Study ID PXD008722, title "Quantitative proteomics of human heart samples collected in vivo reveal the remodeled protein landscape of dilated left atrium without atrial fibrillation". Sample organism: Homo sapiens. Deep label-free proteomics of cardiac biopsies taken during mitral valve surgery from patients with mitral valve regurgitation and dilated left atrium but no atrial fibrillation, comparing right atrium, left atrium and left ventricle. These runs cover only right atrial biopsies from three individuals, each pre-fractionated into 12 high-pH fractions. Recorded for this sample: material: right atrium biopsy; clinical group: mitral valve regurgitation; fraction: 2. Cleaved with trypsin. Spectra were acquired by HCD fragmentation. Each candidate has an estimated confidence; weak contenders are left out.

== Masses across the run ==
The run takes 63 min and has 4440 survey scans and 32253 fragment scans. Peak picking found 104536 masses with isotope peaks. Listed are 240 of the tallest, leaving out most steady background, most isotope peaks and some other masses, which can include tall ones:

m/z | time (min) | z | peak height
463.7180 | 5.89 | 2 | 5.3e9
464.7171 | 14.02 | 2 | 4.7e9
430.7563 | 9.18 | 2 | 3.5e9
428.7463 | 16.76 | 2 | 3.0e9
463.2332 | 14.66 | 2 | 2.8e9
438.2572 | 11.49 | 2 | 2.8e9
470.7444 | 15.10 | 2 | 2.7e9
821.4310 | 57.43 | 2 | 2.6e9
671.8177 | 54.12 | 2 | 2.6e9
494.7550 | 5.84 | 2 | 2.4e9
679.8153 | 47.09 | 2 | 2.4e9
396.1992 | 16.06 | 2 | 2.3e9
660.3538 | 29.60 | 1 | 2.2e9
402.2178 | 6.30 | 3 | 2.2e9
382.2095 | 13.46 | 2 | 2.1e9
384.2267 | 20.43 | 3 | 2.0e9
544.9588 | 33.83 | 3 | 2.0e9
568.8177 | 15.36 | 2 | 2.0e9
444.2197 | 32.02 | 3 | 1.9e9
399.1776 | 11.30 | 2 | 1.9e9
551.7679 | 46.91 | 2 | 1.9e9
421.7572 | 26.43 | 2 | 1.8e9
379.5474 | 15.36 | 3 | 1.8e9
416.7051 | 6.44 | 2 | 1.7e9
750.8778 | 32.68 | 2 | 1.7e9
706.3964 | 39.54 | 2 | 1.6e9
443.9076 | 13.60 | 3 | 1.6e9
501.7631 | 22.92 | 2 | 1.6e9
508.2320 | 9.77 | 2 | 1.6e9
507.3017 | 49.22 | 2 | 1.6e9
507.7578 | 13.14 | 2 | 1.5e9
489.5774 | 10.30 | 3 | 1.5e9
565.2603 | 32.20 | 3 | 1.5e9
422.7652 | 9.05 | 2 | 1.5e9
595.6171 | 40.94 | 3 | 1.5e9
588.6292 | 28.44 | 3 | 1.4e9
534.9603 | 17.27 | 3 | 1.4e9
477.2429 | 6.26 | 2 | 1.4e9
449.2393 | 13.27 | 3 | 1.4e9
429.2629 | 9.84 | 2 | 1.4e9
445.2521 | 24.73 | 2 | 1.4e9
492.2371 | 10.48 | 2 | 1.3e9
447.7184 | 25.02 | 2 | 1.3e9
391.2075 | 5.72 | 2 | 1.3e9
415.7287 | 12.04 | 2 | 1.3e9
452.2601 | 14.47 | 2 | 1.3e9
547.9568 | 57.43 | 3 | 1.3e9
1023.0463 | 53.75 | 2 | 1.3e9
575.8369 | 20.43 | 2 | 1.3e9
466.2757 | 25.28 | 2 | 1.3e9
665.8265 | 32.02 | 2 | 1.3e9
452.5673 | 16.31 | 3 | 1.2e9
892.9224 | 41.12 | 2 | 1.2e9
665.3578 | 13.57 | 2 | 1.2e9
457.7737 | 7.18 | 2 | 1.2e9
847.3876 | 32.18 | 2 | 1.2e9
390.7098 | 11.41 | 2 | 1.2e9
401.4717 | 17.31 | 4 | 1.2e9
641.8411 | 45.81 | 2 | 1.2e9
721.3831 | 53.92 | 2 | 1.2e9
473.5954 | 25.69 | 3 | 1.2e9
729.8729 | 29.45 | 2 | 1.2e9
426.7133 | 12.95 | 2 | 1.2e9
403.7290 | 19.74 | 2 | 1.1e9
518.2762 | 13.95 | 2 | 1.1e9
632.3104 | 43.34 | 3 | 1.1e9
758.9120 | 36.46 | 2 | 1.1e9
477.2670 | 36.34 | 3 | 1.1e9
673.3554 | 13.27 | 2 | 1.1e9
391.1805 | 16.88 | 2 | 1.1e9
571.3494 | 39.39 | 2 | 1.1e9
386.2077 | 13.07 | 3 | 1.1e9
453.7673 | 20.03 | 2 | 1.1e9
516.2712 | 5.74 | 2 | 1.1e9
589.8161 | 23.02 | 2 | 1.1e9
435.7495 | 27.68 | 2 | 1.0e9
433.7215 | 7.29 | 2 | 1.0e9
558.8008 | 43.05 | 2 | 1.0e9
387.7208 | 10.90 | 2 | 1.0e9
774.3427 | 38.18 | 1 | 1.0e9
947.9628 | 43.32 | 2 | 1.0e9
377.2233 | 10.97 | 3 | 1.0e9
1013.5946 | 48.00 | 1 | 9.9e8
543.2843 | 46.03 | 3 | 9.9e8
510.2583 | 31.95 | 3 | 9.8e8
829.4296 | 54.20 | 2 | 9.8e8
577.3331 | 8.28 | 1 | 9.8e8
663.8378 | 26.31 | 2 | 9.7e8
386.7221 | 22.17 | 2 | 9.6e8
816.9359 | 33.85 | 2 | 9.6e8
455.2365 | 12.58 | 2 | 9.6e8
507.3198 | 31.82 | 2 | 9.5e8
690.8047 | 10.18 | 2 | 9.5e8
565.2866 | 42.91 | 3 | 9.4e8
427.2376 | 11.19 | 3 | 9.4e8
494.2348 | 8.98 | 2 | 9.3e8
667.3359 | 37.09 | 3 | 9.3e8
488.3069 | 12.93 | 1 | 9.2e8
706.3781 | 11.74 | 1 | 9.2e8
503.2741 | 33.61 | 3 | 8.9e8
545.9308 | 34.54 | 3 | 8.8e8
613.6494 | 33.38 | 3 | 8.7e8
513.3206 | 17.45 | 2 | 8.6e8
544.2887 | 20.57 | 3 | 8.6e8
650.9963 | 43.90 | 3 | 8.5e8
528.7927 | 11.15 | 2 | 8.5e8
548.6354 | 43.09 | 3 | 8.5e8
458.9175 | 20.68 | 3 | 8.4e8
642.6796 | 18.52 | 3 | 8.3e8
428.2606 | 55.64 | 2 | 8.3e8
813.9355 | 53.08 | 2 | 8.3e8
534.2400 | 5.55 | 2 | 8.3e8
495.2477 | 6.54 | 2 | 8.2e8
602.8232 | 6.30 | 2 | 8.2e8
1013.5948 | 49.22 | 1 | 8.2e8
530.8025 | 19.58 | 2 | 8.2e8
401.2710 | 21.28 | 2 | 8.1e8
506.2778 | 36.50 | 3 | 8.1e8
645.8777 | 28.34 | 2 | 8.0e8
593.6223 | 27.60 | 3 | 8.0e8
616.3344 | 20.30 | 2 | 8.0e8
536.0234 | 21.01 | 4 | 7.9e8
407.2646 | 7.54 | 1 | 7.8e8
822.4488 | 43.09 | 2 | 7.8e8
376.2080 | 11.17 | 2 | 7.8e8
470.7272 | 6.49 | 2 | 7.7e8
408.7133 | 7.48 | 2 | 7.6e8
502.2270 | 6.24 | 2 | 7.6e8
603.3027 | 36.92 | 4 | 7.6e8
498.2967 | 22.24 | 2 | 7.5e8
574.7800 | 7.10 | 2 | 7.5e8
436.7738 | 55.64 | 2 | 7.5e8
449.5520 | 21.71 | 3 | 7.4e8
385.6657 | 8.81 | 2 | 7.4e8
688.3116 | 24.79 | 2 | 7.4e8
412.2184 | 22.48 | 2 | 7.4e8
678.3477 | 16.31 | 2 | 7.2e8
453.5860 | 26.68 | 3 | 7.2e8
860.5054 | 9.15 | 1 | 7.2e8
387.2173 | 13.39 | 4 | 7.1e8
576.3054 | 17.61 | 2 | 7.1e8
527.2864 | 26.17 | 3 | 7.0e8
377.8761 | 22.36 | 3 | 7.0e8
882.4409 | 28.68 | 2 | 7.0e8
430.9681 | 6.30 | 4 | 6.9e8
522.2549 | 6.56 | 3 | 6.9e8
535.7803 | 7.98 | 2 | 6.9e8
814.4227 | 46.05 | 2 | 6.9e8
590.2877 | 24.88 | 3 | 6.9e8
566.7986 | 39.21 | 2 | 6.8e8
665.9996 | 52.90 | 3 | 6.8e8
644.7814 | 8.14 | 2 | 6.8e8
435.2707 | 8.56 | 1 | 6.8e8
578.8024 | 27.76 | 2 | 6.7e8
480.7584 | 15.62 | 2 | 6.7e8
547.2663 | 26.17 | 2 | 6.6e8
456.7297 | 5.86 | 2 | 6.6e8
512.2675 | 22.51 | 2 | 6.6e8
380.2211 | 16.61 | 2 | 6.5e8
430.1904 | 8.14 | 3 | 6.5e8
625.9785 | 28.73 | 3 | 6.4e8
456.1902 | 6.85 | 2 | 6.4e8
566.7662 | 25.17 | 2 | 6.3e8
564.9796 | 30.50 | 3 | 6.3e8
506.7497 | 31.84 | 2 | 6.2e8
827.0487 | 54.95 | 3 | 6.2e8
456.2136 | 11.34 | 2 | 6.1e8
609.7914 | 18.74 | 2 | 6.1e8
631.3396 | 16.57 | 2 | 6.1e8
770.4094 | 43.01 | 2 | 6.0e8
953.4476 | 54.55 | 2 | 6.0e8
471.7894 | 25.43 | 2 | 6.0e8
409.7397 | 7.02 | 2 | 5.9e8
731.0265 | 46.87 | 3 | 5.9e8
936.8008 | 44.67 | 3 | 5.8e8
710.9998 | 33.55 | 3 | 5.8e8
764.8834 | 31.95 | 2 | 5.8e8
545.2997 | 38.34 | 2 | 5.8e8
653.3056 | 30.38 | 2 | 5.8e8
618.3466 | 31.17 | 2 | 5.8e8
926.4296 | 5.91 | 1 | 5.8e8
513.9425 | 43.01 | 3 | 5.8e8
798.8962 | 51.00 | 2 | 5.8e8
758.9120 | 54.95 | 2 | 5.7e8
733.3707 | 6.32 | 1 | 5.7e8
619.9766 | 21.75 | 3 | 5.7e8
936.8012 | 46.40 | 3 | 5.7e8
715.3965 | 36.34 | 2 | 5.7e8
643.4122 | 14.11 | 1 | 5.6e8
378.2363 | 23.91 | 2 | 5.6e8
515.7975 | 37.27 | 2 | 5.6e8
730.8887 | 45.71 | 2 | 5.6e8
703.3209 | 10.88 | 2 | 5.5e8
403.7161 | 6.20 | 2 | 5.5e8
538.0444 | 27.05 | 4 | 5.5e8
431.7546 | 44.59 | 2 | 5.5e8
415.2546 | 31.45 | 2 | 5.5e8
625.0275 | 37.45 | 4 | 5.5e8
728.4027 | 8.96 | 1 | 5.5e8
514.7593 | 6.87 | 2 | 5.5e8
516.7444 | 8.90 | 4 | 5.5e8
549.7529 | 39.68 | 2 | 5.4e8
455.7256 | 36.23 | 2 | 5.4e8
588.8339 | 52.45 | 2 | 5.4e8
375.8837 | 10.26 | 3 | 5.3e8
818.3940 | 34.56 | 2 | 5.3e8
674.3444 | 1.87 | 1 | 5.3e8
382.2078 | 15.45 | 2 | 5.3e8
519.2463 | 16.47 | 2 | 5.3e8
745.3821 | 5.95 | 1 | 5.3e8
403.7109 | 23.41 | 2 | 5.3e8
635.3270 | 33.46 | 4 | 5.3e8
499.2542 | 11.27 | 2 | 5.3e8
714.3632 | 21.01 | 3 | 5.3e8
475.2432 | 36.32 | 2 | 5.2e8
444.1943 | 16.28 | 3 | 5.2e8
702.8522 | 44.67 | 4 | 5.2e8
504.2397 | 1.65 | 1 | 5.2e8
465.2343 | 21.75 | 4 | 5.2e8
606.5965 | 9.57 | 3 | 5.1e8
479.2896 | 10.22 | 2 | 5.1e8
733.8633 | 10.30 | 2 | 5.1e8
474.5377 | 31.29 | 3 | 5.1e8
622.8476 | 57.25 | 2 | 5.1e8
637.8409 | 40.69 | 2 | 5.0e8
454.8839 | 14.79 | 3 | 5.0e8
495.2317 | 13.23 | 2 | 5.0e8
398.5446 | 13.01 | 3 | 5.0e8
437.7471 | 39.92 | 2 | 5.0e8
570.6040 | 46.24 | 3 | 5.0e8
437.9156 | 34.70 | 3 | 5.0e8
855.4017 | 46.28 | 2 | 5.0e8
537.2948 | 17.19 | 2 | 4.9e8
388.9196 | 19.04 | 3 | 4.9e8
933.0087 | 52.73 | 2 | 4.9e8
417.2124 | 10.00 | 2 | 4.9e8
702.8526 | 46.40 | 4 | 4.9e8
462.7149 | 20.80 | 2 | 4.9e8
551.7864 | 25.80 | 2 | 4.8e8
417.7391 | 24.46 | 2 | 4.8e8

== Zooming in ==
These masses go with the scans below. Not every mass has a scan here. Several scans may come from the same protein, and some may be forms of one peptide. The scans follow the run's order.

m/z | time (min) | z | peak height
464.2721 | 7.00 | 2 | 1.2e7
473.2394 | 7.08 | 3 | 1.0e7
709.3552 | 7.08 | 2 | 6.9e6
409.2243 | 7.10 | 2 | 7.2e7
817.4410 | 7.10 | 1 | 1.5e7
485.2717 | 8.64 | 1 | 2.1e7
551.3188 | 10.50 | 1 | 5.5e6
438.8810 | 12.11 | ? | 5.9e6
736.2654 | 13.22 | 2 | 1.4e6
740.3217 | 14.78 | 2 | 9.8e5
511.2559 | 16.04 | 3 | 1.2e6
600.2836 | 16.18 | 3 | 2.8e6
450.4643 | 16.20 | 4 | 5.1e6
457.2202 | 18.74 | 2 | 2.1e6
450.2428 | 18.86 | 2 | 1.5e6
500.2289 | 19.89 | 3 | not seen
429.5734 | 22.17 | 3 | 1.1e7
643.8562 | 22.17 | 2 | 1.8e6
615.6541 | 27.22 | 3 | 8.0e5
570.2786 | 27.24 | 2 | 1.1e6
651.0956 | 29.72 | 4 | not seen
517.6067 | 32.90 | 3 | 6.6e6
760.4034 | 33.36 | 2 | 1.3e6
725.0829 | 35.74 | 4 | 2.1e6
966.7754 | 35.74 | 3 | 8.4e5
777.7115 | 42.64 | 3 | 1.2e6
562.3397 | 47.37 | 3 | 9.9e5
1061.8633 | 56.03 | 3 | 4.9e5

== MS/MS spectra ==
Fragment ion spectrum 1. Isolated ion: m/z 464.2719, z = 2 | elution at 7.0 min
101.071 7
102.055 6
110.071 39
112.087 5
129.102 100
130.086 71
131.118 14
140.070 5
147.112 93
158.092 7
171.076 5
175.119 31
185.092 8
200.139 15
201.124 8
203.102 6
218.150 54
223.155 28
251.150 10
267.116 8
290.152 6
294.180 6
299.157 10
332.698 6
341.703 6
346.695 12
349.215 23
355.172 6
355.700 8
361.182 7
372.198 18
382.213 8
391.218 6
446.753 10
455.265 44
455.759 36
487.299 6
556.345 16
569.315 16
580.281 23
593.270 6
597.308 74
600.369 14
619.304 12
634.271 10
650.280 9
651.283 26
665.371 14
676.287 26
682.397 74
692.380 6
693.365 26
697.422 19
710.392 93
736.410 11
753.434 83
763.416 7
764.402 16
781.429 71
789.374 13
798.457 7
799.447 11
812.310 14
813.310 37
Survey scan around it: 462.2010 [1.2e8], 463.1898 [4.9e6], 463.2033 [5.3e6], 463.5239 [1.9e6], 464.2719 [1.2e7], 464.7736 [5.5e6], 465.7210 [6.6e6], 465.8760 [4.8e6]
Assignment: QSRPGALAK
Est. probability: 99%
Source protein: cGMP-inhibited 3',5'-cyclic phosphodiesterase 3A (PDE3A, Q14432)
Peak assignments: a1 = 101.071 | immonium R-NH3 = 112.087 | y1-H2O = 129.102 | y1-NH3 = 130.086 | y1 = 147.112 | y2-H2O = 200.139 | y2-NH3 = 201.124 | y2 = 218.150 | b6-H2O++ = 290.152 | b6++ = 299.157 | b7-H2O++ = 346.695 | b3-NH3 = 355.172 | b7++ = 355.700 | b3 = 372.198 | b8-H2O++ = 382.213 | b8++ = 391.218 | precursor-H2O++ = 455.265 | precursor-NH3++ = 455.759 | y6 = 556.345 | a6 = 569.315 | b6-NH3 = 580.281 | b6 = 597.308 | a7 = 682.397 | b7-H2O = 692.380 | b7-NH3 = 693.365 | b7 = 710.392 | a8 = 753.434 | b8-H2O = 763.416 | b8-NH3 = 764.402 | b8 = 781.429

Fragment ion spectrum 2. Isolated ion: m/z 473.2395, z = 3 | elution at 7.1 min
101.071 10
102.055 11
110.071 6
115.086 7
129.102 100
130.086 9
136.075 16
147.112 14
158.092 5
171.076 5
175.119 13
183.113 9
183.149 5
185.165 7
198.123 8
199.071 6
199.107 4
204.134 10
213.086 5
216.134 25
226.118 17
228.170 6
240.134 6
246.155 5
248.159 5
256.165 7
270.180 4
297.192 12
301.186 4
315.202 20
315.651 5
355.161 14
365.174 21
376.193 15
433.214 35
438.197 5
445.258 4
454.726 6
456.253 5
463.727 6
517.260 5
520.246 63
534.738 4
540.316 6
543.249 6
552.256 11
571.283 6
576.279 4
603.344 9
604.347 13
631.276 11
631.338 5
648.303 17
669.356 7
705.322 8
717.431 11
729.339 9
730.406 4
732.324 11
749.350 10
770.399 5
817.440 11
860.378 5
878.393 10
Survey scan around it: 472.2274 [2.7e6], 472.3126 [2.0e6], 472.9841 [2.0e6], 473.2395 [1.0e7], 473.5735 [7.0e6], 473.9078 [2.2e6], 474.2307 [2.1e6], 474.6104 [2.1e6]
Assignment: SKVPQETQSGGGSR
Est. probability: 99%
Source protein: Latent-transforming growth factor beta-binding protein 1 (LTBP1, Q14766)
Peak assignments: immonium Q = 101.071 | immonium E = 102.055 | y1-NH3 = 158.092 | y1 = 175.119 | b2-H2O = 198.123 | b2-NH3 = 199.107 | b2 = 216.134 | int PQ = 226.118 | int KV = 228.170 | b3-H2O = 297.192 | b3 = 315.202 | y7-H2O++ = 315.651 | int PQE = 355.161 | y4 = 376.193 | y5 = 433.214 | y6 = 520.246 | b5 = 540.316 | y11-H2O++ = 543.249 | y11++ = 552.256 | y7-NH3 = 631.276 | y7 = 648.303 | b6 = 669.356 | y8-NH3 = 732.324 | y8 = 749.350 | b7 = 770.399 | y9-H2O = 860.378 | y9 = 878.393

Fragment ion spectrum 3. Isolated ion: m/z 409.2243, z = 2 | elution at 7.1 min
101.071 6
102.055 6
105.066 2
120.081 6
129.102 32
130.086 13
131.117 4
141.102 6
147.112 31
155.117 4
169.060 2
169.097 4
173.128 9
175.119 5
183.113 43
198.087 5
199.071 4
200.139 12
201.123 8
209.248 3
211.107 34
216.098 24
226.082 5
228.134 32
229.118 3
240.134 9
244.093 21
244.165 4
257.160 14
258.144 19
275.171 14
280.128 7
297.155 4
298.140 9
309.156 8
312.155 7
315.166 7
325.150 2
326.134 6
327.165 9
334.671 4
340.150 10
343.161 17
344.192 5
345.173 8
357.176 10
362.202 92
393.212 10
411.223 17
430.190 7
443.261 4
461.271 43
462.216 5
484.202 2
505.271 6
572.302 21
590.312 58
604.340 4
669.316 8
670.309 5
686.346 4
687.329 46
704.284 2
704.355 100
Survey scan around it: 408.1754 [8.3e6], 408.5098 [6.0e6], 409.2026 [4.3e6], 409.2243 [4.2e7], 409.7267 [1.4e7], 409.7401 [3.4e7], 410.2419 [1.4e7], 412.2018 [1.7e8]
Assignment: LNEVSQK
Est. probability: 99%
Source protein: Fibrillin-1 (FBN1, P35555)
Peak assignments: immonium Q = 101.071 | immonium E = 102.055 | y1-H2O = 129.102 | y1-NH3 = 130.086 | y1 = 147.112 | int SQ-H2O = 198.087 | a2 = 200.139 | int EV-CO = 201.123 | b2-NH3 = 211.107 | int SQ = 216.098 | int NE-H2O = 226.082 | b2 = 228.134 | int EV = 229.118 | int NE = 244.093 | y2-H2O = 257.160 | y2-NH3 = 258.144 | y2 = 275.171 | int VSQ-H2O = 297.155 | int VSQ = 315.166 | int NEV-H2O = 325.150 | b3-NH3 = 340.150 | int NEV = 343.161 | y3-H2O = 344.192 | y3-NH3 = 345.173 | b3 = 357.176 | y3 = 362.202 | int NEVS = 430.190 | y4-H2O = 443.261 | y4 = 461.271 | y5-H2O = 572.302 | y5 = 590.312 | y6-H2O = 686.346 | y6-NH3 = 687.329 | y6 = 704.355

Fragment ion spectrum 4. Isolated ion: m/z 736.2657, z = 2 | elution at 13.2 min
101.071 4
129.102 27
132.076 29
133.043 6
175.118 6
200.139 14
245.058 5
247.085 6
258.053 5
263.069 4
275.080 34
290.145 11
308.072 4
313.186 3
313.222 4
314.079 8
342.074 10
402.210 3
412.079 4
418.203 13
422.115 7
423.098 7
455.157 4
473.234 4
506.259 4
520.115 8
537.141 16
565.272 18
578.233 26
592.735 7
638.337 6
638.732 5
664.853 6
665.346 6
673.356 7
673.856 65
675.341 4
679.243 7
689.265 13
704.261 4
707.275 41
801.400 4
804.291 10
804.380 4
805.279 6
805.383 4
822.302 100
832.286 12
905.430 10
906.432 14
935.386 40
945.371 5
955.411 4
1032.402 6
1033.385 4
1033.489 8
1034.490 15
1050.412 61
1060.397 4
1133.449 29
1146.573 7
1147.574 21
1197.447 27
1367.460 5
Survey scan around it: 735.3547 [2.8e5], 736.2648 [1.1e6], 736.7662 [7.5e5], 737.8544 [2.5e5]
Assignment: NC[Carbamidomethyl]M[Oxidation]DIDEC[Carbamidomethyl]QRD
Est. probability: 99%
Source protein: Fibrillin-1 (FBN1, P35555)
Peak assignments: immonium Q = 101.071 | immonium C(cam) = 133.043 | a2 = 247.085 | b2-NH3 = 258.053 | int M[Oxidation]D = 263.069 | b2 = 275.080 | y2 = 290.145 | int C[Carbamidomethyl]M[Oxidation] = 308.072 | y3 = 418.203 | b3 = 422.115 | int C[Carbamidomethyl]M[Oxidation]D = 423.098 | b4-NH3 = 520.115 | b4 = 537.141 | y4 = 578.233 | y10++ = 679.243 | y5-H2O = 689.265 | precursor-CH4SO++ = 704.261 | y5 = 707.275 | y6-H2O = 804.291 | y6-NH3 = 805.279 | y6 = 822.302 | y7 = 935.386 | y8-H2O = 1032.402 | y8-NH3 = 1033.385 | y8 = 1050.412 | y9-CH4SO = 1133.449 | y9 = 1197.447

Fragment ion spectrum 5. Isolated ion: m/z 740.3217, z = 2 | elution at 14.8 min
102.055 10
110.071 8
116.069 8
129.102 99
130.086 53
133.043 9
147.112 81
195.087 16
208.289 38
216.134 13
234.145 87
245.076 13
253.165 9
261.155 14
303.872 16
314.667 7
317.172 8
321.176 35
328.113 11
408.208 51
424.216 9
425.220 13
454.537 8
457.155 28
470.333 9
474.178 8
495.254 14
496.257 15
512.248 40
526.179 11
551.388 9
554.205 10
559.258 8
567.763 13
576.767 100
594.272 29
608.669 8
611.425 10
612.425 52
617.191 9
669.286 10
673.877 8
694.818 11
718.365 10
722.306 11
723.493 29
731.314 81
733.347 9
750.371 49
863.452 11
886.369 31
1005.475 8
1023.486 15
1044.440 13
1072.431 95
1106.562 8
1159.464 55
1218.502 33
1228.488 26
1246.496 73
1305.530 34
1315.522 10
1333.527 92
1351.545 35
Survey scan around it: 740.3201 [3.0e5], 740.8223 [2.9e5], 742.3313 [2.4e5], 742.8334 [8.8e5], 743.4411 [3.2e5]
Assignment: [Gln->pyro-Glu]-QTDEC[Carbamidomethyl]IRGESSSK
Est. probability: 99%
Source protein: Rho guanine nucleotide exchange factor 6 (ARHGEF6, Q15052)
Peak assignments: immonium E = 102.055 | y1-H2O = 129.102 | y1-NH3 = 130.086 | immonium C(cam) = 133.043 | y1 = 147.112 | y2-H2O = 216.134 | y2 = 234.145 | int DE = 245.076 | y3 = 321.176 | b3 = 328.113 | y4 = 408.208 | b4 = 457.155 | y9++ = 512.248 | y10-H2O++ = 567.763 | y10++ = 576.767 | y6 = 594.272 | b5 = 617.191 | precursor-H2O++ = 731.314 | y7-NH3 = 733.347 | y7 = 750.371 | y8 = 863.452 | b7 = 886.369 | y9-H2O = 1005.475 | y9 = 1023.486 | a9 = 1044.440 | b9 = 1072.431 | b10 = 1159.464 | a11 = 1218.502 | b11-H2O = 1228.488 | b11 = 1246.496 | a12 = 1305.530 | b12-H2O = 1315.522 | b12 = 1333.527

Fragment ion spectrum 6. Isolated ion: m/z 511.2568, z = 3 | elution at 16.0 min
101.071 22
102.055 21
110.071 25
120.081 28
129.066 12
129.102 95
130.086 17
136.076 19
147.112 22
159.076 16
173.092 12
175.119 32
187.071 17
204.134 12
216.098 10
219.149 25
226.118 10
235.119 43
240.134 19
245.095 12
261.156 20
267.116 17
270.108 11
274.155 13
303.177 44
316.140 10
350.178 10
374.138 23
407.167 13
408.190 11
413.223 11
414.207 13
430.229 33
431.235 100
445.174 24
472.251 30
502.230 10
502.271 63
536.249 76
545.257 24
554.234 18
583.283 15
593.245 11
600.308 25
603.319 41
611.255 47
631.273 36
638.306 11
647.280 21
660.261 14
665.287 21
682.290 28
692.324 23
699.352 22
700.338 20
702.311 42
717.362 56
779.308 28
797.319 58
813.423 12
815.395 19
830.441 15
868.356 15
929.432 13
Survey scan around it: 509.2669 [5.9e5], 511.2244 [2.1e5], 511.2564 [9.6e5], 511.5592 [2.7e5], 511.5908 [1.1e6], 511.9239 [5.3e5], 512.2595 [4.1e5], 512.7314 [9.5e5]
Assignment: KEPM[Oxidation]EALNTAQGAR
Est. probability: 99%
Source protein: Transmembrane protein 65 (TMEM65, Q6PI78)
Peak assignments: immonium Q = 101.071 | immonium E = 102.055 | y1 = 175.119 | b2-H2O = 240.134 | y3 = 303.177 | b5++ = 316.140 | y7-H2O++ = 350.178 | int EPM[Oxidation] = 374.138 | y4-H2O = 413.223 | y4-NH3 = 414.207 | y4 = 431.235 | int PM[Oxidation]EA = 445.174 | b4 = 502.230 | y5 = 502.271 | y6 = 603.319 | b5 = 631.273 | y7-H2O = 699.352 | y7-NH3 = 700.338 | b6 = 702.311 | y7 = 717.362 | y8-NH3 = 813.423 | b7 = 815.395 | y8 = 830.441 | b8 = 929.432

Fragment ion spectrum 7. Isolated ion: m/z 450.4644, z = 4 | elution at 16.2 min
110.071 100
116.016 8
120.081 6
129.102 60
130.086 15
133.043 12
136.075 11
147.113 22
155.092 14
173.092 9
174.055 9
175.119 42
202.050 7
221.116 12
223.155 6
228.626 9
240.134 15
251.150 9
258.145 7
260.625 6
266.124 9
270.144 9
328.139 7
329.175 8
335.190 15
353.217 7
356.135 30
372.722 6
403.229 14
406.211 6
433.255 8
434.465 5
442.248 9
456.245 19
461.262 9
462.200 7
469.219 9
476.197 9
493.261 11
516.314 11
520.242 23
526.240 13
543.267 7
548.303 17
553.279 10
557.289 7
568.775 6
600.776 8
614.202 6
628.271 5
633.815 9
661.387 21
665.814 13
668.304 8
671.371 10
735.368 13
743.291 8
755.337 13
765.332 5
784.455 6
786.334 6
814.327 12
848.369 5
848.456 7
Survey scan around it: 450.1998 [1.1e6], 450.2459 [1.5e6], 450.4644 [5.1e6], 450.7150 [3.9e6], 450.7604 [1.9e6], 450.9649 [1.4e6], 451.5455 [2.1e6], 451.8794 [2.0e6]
Assignment: HW[Dioxidation]IGC[Carbamidomethyl]GAHLSKPM[Oxidation]EK
Est. probability: 85%
Lower-ranked matches: HW[Dioxidation]IGC[Carbamidomethyl]GAHLSKP[Oxidation]MEK (confidence 5%)
The peaks do not settle the modification site.
Source protein: Small ribosomal subunit protein bS16m (MRPS16, Q9Y3D3)
Peak assignments (top candidate): immonium H = 110.071 | y1-H2O = 129.102 | y1-NH3 = 130.086 | immonium C(cam) = 133.043 | y1 = 147.113 | y4-CH4SO++ = 228.626 | y2-H2O = 258.145 | y4++ = 260.625 | int GAH = 266.124 | a2 = 328.139 | y8+++ = 329.175 | b2 = 356.135 | precursor-CH4SO++++ = 434.465 | y4-CH4SO = 456.245 | y8-CH4SO++ = 461.262 | b3 = 469.219 | b8++ = 476.197 | y8++ = 493.261 | y4 = 520.242 | b4 = 526.240 | y10++ = 557.289 | y12-CH4SO++ = 633.815 | y12++ = 665.814 | y6-CH4SO = 671.371 | y6 = 735.368 | b6 = 743.291 | y7-CH4SO = 784.455 | a7 = 786.334 | b7 = 814.327 | y7 = 848.456

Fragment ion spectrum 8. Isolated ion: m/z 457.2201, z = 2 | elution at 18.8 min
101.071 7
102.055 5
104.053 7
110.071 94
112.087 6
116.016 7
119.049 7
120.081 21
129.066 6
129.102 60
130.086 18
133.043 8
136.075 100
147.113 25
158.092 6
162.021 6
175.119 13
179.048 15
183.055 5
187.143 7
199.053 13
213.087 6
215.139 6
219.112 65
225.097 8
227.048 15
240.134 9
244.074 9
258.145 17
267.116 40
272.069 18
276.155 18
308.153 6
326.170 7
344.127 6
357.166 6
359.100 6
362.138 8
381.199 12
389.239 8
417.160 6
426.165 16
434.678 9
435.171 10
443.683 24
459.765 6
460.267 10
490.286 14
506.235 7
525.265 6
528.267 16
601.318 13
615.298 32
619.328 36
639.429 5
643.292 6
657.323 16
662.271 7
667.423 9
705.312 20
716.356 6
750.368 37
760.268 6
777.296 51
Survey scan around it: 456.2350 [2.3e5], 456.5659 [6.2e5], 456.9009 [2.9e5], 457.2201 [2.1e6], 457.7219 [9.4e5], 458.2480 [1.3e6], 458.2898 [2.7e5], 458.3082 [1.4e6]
Assignment: YMETIEK
Est. probability: 99%
Source protein: Protein phosphatase 1 regulatory subunit 21 (PPP1R21, Q6ZMI0)
Peak assignments: immonium E = 102.055 | immonium M = 104.053 | y1-H2O = 129.102 | y1-NH3 = 130.086 | immonium Y = 136.075 | y1 = 147.113 | y2-H2O = 258.145 | a2 = 267.116 | y2 = 276.155 | int MET-H2O = 344.127 | int MET = 362.138 | y3 = 389.239 | y4 = 490.286 | y5-H2O = 601.318 | y5 = 619.328 | y6 = 750.368

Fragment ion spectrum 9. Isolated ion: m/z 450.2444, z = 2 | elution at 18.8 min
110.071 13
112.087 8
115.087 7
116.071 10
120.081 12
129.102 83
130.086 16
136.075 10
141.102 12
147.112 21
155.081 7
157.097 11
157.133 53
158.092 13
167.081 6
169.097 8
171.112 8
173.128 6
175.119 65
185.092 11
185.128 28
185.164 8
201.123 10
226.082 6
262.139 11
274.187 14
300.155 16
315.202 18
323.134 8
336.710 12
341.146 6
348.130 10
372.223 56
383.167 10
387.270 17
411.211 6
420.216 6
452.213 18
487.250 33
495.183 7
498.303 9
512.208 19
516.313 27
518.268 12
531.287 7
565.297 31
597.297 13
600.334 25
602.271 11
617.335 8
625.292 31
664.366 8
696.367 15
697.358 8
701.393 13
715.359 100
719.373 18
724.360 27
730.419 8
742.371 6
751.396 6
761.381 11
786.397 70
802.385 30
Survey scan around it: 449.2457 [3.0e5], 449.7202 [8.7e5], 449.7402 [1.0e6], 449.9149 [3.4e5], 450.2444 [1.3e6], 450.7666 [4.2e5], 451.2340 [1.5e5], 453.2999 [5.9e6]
Assignment: LADIN[Deamidated]GPAK
Est. probability: 99%
Source protein: cGMP-inhibited 3',5'-cyclic phosphodiesterase 3A (PDE3A, Q14432) (or a close relative)
Peak assignments: y1-H2O = 129.102 | y1-NH3 = 130.086 | y1 = 147.112 | a2 = 157.133 | b2 = 185.128 | y2-NH3 = 201.123 | b3 = 300.155 | y3 = 315.202 | int N[Deamidated]GPA = 341.146 | y4 = 372.223 | y5 = 487.250 | y6 = 600.334 | y7 = 715.359 | y8 = 786.397

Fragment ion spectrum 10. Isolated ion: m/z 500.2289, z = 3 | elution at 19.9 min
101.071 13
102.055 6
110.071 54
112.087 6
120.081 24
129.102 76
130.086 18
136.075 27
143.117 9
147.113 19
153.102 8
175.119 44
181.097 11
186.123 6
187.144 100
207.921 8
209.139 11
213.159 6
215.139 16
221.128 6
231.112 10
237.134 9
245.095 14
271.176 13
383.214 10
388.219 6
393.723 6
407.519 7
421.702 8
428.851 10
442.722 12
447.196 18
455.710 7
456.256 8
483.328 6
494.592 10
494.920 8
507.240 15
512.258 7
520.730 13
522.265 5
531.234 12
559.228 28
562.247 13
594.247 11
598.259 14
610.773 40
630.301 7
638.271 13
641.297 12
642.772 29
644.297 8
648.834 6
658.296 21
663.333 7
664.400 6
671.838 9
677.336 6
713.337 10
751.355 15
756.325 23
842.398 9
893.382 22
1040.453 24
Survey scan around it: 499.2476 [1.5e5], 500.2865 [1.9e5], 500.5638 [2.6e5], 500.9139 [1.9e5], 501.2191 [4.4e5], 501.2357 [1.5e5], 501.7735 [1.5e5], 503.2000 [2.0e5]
Assignment: TLPM[Oxidation]FHDEEHAR
Est. probability: 99%
Source protein: 60 kDa lysophospholipase (ASPG, Q86U10)
Peak assignments: immonium E = 102.055 | immonium H = 110.071 | immonium R-NH3 = 112.087 | immonium F = 120.081 | y1 = 175.119 | a2 = 187.144 | b2 = 215.139 | int PM[Oxidation] = 245.095 | y3 = 383.214 | y10+++ = 428.851 | y7++ = 447.196 | y4 = 512.258 | y8++ = 520.730 | y9-CH4SO++ = 562.247 | y9++ = 594.247 | y10-CH4SO++ = 610.773 | y5 = 641.297 | y10++ = 642.772 | y6 = 756.325 | y7 = 893.382 | y8 = 1040.453

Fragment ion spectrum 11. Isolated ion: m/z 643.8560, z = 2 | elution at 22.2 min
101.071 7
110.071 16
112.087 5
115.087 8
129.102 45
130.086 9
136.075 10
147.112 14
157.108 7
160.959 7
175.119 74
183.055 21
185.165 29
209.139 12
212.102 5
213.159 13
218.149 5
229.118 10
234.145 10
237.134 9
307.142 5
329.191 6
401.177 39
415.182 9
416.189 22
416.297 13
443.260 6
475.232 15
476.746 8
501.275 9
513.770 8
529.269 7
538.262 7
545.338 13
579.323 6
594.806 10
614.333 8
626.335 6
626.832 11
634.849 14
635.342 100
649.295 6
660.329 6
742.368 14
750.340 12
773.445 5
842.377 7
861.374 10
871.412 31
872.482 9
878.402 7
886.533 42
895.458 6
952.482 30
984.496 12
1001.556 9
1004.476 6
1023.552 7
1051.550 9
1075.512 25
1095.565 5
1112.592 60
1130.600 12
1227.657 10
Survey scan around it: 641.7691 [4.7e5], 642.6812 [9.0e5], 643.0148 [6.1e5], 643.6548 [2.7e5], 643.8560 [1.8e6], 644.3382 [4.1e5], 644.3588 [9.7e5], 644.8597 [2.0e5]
Assignment: REDLVEEIKR
Est. probability: 99%
Source protein: Histidine--tRNA ligase, cytoplasmic (HARS1, P12081)
Peak assignments: immonium R-NH3 = 112.087 | y1-H2O = 157.108 | y1 = 175.119 | int LV-CO = 185.165 | int LV = 213.159 | int DL = 229.118 | b3 = 401.177 | y3 = 416.297 | y4 = 545.338 | precursor-H2O++ = 634.849 | precursor-NH3++ = 635.342 | b6 = 742.368 | y6 = 773.445 | b7 = 871.412 | y7 = 886.533 | b8 = 984.496 | y8 = 1001.556 | b9-NH3 = 1095.565 | b9 = 1112.592 | y9 = 1130.600

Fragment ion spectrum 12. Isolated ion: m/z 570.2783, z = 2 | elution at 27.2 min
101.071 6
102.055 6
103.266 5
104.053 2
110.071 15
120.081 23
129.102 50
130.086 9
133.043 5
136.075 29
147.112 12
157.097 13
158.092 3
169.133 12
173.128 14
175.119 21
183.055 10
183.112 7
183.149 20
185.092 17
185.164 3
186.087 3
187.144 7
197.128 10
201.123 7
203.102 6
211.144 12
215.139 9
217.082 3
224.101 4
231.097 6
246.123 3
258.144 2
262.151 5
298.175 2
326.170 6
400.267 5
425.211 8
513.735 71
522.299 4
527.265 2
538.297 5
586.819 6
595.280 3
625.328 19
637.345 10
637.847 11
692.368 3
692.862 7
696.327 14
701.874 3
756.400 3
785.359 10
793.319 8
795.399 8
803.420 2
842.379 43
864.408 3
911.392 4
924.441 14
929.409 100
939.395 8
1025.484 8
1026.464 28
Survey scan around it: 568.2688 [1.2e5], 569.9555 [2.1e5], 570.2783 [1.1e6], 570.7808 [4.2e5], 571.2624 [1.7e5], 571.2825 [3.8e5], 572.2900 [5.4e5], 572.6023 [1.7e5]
Assignment: LPSGC[Carbamidomethyl]SLSYR
Est. probability: 99%
Source protein: Extracellular matrix protein 2 (ECM2, O94769)
Peak assignments: immonium C(cam) = 133.043 | immonium Y = 136.075 | int PS-CO = 157.097 | y1-NH3 = 158.092 | int SL-CO = 173.128 | y1 = 175.119 | int SL-H2O = 183.112 | a2 = 183.149 | int PS = 185.092 | int SL = 201.123 | b2 = 211.144 | b3 = 298.175 | y3 = 425.211 | y9++ = 513.735 | y4 = 538.297 | y5 = 625.328 | y6 = 785.359 | y7 = 842.379 | y8-H2O = 911.392 | y8 = 929.409 | y9 = 1026.464
Looks chimeric with: ITEVTSEGFR (2+, m/z 569.79): b2 = 215.139 | y5 = 595.280 | y6 = 696.327 | y7 = 795.399 | y8 = 924.441 | y9 = 1025.484

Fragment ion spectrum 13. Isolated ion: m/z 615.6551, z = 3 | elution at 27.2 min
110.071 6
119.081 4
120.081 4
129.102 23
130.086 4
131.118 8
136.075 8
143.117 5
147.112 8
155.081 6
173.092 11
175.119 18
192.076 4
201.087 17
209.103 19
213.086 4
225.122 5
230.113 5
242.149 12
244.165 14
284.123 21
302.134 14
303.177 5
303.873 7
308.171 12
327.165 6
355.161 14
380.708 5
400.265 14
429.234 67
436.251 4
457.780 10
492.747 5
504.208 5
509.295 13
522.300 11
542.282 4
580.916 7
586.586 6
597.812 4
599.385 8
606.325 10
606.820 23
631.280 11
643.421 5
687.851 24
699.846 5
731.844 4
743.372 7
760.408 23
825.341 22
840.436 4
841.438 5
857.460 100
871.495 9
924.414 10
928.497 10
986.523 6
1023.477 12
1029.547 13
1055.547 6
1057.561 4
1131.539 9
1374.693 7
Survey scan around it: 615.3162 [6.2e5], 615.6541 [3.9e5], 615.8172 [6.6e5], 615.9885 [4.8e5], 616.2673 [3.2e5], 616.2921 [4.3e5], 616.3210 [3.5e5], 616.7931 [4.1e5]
Assignment: IQTQPGYAN[Deamidated]TLRDAAPK
Est. probability: 90%
Source protein: Solute carrier family 25 member 3 (SLC25A3, Q00325)
Peak assignments: y1-H2O = 129.102 | y1-NH3 = 130.086 | immonium Y = 136.075 | y1 = 147.112 | b2-NH3 = 225.122 | b2 = 242.149 | y2 = 244.165 | y8++ = 436.251 | y13++ = 687.851 | y14-NH3++ = 743.372 | y8 = 871.495 | y9 = 986.523 | y10 = 1057.561 | y13 = 1374.693

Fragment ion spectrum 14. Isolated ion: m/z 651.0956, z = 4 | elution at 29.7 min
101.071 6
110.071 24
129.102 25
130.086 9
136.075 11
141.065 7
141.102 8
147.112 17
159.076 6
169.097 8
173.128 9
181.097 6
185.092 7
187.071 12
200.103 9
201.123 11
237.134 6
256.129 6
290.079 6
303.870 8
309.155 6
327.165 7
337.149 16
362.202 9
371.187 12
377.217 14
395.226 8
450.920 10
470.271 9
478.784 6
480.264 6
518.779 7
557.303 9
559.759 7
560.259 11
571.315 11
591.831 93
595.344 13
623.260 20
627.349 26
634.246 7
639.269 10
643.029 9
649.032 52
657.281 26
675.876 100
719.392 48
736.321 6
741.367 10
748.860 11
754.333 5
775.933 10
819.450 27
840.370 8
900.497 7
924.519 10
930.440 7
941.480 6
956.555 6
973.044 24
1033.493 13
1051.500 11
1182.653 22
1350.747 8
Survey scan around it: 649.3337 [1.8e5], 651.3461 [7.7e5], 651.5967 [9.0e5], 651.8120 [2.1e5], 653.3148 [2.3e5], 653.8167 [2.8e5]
Assignment: ADSGPTQPPLSLSPAPETKRPGQAAK
Est. probability: 90%
Source protein: Protein transport protein Sec16A (SEC16A, O15027)
Peak assignments: immonium Q = 101.071 | y1-H2O = 129.102 | y1-NH3 = 130.086 | int PA-CO = 141.102 | y1 = 147.112 | a2 = 159.076 | int PA = 169.097 | int SP = 185.092 | b2 = 187.071 | int QA = 200.103 | y2-NH3 = 201.123 | int GPT = 256.129 | int PTQ-H2O = 309.155 | int PTQ = 327.165 | int PPLS = 395.226 | y13+++ = 450.920 | y9-NH3++ = 470.271 | y9++ = 478.784 | y6 = 571.315 | y11++ = 591.831 | int PPLSLS = 595.344 | y12++ = 627.349 | b7-H2O = 639.269 | y19+++ = 649.032 | b7 = 657.281 | y13++ = 675.876 | y14++ = 719.392 | b8-H2O = 736.321 | b8 = 754.333 | y15++ = 775.933 | y16++ = 819.450 | y18++ = 924.519 | y9 = 956.555 | y19++ = 973.044 | b11-H2O = 1033.493 | b11 = 1051.500 | y11 = 1182.653 | y13 = 1350.747

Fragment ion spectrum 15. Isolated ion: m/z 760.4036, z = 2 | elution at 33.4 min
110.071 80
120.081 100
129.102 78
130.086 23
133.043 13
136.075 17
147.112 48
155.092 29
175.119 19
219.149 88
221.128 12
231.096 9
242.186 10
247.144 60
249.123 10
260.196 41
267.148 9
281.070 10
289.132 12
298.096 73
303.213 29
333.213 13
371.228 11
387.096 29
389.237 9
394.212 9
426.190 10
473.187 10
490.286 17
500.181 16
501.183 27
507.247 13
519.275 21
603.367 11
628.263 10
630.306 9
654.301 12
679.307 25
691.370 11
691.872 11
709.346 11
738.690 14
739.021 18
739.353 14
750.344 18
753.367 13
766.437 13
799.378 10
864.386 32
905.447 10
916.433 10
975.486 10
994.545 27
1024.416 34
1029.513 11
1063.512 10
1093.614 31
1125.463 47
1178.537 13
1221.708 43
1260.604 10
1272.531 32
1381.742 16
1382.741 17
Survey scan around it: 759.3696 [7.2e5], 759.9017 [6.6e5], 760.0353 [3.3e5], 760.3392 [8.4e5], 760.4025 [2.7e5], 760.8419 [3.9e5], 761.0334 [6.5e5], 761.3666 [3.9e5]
Assignment: HC[Carbamidomethyl]KVEVYLTELK as its M+1 isotope
Est. probability: 99%
Source protein: Ubiquitin carboxyl-terminal hydrolase 15 (USP15, Q9Y4E8)
Peak assignments: immonium H = 110.071 | y1-H2O = 129.102 | y1-NH3 = 130.086 | immonium C(cam) = 133.043 | immonium Y = 136.075 | y1 = 147.112 | y2-H2O = 242.186 | y2 = 260.196 | b2 = 298.096 | y3-H2O = 371.228 | y3 = 389.237 | b3 = 426.190 | y4 = 490.286 | b4-H2O = 507.247 | y5 = 603.367 | b10++ = 630.306 | b5 = 654.301 | y11++ = 691.370 | y11++ isotope = 691.872 | b6 = 753.367 | y6 = 766.437 | b7 = 916.433 | y8 = 994.545 | b8 = 1029.513 | y9 = 1093.614 | y10 = 1221.708 | y11 = 1381.742 | y11 isotope = 1382.741

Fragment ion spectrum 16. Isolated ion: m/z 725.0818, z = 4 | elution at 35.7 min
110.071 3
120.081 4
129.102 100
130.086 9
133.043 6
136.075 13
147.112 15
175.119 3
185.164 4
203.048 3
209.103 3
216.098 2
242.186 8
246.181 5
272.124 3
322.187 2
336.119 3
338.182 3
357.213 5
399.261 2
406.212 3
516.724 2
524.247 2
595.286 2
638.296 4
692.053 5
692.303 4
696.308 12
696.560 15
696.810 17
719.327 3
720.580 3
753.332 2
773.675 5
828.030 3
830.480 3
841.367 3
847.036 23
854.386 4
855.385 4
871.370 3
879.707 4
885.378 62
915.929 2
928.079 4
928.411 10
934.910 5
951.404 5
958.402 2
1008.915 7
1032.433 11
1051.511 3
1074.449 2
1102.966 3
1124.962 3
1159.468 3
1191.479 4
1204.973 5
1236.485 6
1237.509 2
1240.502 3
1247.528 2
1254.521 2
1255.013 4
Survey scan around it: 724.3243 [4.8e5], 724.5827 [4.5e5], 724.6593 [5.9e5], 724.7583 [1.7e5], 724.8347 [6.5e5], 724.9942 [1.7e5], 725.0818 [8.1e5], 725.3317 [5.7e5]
Assignment: LKDGYYMRPC[Carbamidomethyl]VLTNC[Carbamidomethyl]RDDMTC[Carbamidomethyl]VK as its M+2 isotope
Est. probability: 99%
Source protein: 4-trimethylaminobutyraldehyde dehydrogenase (ALDH9A1, P49189)
Peak assignments: y1-H2O = 129.102 | y1-NH3 = 130.086 | immonium C(cam) = 133.043 | immonium Y = 136.075 | y1 = 147.112 | b2 = 242.186 | y2 = 246.181 | int DGY = 336.119 | b3 = 357.213 | y3 = 406.212 | y5 = 638.296 | y22++++ = 696.308 | y22++++ isotope = 696.560 | y22++++ 2nd isotope = 696.810 | y17+++ = 719.327 | y6 = 753.332 | y18+++ = 773.675 | y19+++ = 828.030 | y20+++ = 847.036 | y21+++ = 885.378 | y22+++ = 928.079 | y22+++ isotope = 928.411 | y15++ = 934.910

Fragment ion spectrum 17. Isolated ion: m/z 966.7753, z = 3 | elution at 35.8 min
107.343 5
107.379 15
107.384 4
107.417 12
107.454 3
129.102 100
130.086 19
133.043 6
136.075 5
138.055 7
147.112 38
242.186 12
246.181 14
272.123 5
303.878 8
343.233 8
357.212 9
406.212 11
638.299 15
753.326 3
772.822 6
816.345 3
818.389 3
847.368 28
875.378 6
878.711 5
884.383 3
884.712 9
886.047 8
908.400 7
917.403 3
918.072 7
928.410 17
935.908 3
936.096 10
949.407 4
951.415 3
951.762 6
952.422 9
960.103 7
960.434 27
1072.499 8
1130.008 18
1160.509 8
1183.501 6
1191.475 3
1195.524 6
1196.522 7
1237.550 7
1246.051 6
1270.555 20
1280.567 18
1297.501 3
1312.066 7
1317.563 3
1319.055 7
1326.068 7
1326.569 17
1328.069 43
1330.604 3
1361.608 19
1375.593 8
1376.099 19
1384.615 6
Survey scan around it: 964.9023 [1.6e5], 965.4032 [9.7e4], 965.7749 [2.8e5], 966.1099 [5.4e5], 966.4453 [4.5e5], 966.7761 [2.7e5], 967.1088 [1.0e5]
Assignment: LKDGYYMRPC[Carbamidomethyl]VLTN[Deamidated]C[Carbamidomethyl]RDDMTC[Carbamidomethyl]VK as its M+2 isotope
Est. probability: 90%
Source protein: 4-trimethylaminobutyraldehyde dehydrogenase (ALDH9A1, P49189)
Peak assignments: y1-H2O = 129.102 | y1-NH3 = 130.086 | immonium C(cam) = 133.043 | immonium Y = 136.075 | y1 = 147.112 | b2 = 242.186 | y2 = 246.181 | b3 = 357.212 | y3 = 406.212 | y5 = 638.299 | y6 = 753.326 | y20+++ = 847.368 | b15-NH3++ = 928.410 | precursor-H2O+++ = 960.103 | precursor-NH3+++ = 960.434 | b17++ = 1072.499 | b18++ = 1130.008 | y18++ = 1160.509 | b19++ = 1195.524 | b20-NH3++ = 1237.550 | b20++ = 1246.051 | y20++ = 1270.555 | b21-NH3++ = 1317.563 | y21-H2O++ = 1319.055 | b21++ = 1326.068 | b21++ isotope = 1326.569 | y21++ = 1328.069 | b22++ = 1375.593 | b22++ isotope = 1376.099

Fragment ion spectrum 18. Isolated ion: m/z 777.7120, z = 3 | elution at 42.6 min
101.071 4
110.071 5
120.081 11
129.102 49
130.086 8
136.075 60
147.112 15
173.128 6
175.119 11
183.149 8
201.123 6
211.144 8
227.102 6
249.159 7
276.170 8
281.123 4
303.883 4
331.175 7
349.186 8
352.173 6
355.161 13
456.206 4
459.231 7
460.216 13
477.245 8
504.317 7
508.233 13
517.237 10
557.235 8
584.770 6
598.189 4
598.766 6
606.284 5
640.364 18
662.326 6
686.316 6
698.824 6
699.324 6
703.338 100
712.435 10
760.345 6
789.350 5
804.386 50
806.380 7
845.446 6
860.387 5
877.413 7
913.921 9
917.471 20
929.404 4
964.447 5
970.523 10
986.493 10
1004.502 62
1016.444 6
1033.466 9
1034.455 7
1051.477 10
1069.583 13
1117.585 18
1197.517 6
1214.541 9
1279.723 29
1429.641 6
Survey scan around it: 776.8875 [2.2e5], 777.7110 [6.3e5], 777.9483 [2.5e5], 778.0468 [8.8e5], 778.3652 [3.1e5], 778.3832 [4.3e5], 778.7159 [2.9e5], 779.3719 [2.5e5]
Assignment: QSNNKYAASSYLSLTPEQW[Oxidation]K
Est. probability: 90%
Source protein: Immunoglobulin lambda-1 light chain (P0DOX8) (or a close relative)
Peak assignments: a1 = 101.071 | y1-H2O = 129.102 | y1-NH3 = 130.086 | immonium Y = 136.075 | y1 = 147.112 | int LS-CO = 173.128 | int LS = 201.123 | int PE = 227.102 | y2-H2O = 331.175 | y2 = 349.186 | y5++ = 352.173 | int PEQ = 355.161 | int TPEQ = 456.206 | y3-H2O = 459.231 | y3-NH3 = 460.216 | y3 = 477.245 | b10-H2O++ = 517.237 | int PEQW[Oxidation] = 557.235 | b11-H2O++ = 598.766 | y4 = 606.284 | y5-NH3 = 686.316 | b13-H2O++ = 698.824 | b13-NH3++ = 699.324 | y5 = 703.338 | b7-NH3 = 789.350 | y6 = 804.386 | b7 = 806.380 | b8-NH3 = 860.387 | b8 = 877.413 | y7 = 917.471 | b9 = 964.447 | y8-H2O = 986.493 | y8 = 1004.502 | b10-H2O = 1033.466 | b10-NH3 = 1034.455 | b10 = 1051.477 | y9 = 1117.585 | b11-NH3 = 1197.517 | b11 = 1214.541

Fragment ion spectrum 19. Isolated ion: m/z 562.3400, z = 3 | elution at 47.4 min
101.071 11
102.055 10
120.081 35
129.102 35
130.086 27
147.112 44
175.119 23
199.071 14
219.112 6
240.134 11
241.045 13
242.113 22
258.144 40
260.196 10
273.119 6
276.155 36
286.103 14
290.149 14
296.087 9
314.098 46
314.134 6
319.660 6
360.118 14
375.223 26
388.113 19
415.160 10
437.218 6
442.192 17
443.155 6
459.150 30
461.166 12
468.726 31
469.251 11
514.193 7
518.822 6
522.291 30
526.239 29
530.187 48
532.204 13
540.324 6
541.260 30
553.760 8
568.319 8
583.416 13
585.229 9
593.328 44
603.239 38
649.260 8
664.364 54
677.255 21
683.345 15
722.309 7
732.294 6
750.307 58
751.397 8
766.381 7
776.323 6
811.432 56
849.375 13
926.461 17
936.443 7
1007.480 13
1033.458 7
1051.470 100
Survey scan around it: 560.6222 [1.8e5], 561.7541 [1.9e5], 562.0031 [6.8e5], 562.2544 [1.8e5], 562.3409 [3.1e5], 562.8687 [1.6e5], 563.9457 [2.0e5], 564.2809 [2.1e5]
Assignment: unidentified

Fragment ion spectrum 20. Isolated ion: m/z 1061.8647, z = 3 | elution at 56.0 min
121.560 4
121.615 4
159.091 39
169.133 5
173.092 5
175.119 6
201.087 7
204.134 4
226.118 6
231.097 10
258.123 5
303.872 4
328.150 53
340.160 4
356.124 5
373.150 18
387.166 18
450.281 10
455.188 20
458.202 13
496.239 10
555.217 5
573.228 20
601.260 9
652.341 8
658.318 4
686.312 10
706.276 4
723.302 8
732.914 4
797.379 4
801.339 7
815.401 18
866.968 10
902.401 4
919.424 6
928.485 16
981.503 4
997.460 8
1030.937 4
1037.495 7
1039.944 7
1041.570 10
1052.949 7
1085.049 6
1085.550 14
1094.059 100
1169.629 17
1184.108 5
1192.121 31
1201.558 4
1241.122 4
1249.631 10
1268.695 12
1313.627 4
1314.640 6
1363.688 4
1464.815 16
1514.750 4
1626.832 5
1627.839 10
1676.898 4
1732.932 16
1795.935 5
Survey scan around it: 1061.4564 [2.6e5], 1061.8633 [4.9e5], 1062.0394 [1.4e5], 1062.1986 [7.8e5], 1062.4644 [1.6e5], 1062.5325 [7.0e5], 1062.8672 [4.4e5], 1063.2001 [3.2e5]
Assignment: AEWADIDPVPQNDGPNPVVQIIYSDKFR
Est. probability: 99%
Source protein: Protein farnesyltransferase/geranylgeranyltransferase type-1 subunit alpha (FNTA, P49354)
Peak assignments: immonium W = 159.091 | a2 = 173.092 | y1 = 175.119 | b2 = 201.087 | int PQ = 226.118 | int WA = 258.123 | int PQN = 340.160 | int WAD = 373.150 | b3 = 387.166 | y3 = 450.281 | int PQND = 455.188 | b4 = 458.202 | b5-H2O = 555.217 | b5 = 573.228 | y5 = 652.341 | a6 = 658.318 | b6 = 686.312 | y12++ = 732.914 | b7 = 801.339 | y6 = 815.401 | y15++ = 866.968 | y7 = 928.485 | y17++ = 981.503 | b9 = 997.460 | y8 = 1041.570 | y19-H2O++ = 1085.049 | y19-NH3++ = 1085.550 | y19++ = 1094.059 | y9 = 1169.629 | y21++ = 1192.121 | y22-NH3++ = 1241.122 | y22++ = 1249.631 | y10 = 1268.695 | y24++ = 1363.688 | y12 = 1464.815 | y15 = 1732.932

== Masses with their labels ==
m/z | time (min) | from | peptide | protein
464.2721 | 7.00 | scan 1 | QSRPGALAK | PDE3A
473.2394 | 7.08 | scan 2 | SKVPQETQSGGGSR | LTBP1
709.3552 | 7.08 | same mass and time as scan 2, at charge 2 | SKVPQETQSGGGSR | LTBP1
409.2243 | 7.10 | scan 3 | LNEVSQK | FBN1
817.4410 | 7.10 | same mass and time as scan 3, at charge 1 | LNEVSQK | FBN1
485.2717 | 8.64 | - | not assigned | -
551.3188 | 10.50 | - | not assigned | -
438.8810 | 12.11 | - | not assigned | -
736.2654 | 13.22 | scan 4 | NC[Carbamidomethyl]M[Oxidation]DIDEC[Carbamidomethyl]QRD | FBN1
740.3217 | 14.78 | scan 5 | [Gln->pyro-Glu]-QTDEC[Carbamidomethyl]IRGESSSK | ARHGEF6
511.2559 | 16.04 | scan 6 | KEPM[Oxidation]EALNTAQGAR | TMEM65
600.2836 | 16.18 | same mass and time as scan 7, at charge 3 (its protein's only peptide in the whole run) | HW[Dioxidation]IGC[Carbamidomethyl]GAHLSKPM[Oxidation]EK (site uncertain) | MRPS16 (rests on one peptide)
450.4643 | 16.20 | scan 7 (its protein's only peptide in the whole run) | HW[Dioxidation]IGC[Carbamidomethyl]GAHLSKPM[Oxidation]EK (site uncertain) | MRPS16 (rests on one peptide)
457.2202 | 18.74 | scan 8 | YMETIEK | PPP1R21
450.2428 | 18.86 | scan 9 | LADIN[Deamidated]GPAK | PDE3A (or a close relative)
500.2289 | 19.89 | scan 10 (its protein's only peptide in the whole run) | TLPM[Oxidation]FHDEEHAR | ASPG (rests on one peptide)
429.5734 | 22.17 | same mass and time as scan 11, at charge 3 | REDLVEEIKR | HARS1
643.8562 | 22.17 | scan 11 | REDLVEEIKR | HARS1
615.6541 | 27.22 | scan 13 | IQTQPGYAN[Deamidated]TLRDAAPK | SLC25A3
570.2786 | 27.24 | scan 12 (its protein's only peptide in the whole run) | LPSGC[Carbamidomethyl]SLSYR | ECM2 (rests on one peptide)
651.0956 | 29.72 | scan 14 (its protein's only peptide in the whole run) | ADSGPTQPPLSLSPAPETKRPGQAAK | SEC16A (rests on one peptide)
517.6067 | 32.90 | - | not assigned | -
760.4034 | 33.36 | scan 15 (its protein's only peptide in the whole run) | HC[Carbamidomethyl]KVEVYLTELK as its M+1 isotope | USP15 (rests on one peptide)
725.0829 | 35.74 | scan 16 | LKDGYYMRPC[Carbamidomethyl]VLTNC[Carbamidomethyl]RDDMTC[Carbamidomethyl]VK as its M+2 isotope | ALDH9A1
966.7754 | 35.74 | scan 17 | LKDGYYMRPC[Carbamidomethyl]VLTN[Deamidated]C[Carbamidomethyl]RDDMTC[Carbamidomethyl]VK as its M+2 isotope | ALDH9A1
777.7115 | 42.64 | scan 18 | QSNNKYAASSYLSLTPEQW[Oxidation]K | Immunoglobulin lambda-1 light chain (P0DOX8) (or a close relative)
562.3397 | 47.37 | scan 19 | not assigned | -
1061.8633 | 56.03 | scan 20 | AEWADIDPVPQNDGPNPVVQIIYSDKFR | FNTA

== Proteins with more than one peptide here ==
- Scans 1 and 9: 2 peptides of cGMP-inhibited 3',5'-cyclic phosphodiesterase 3A (PDE3A, Q14432). These scans cover residues 510-518 and 948-956 of its 1141 residues. 1 of the peptides could also come from a close relative.
- Scans 3 and 4: 2 peptides of Fibrillin-1 (FBN1, P35555). These scans cover residues 279-285 and 1110-1120 of its 2871 residues.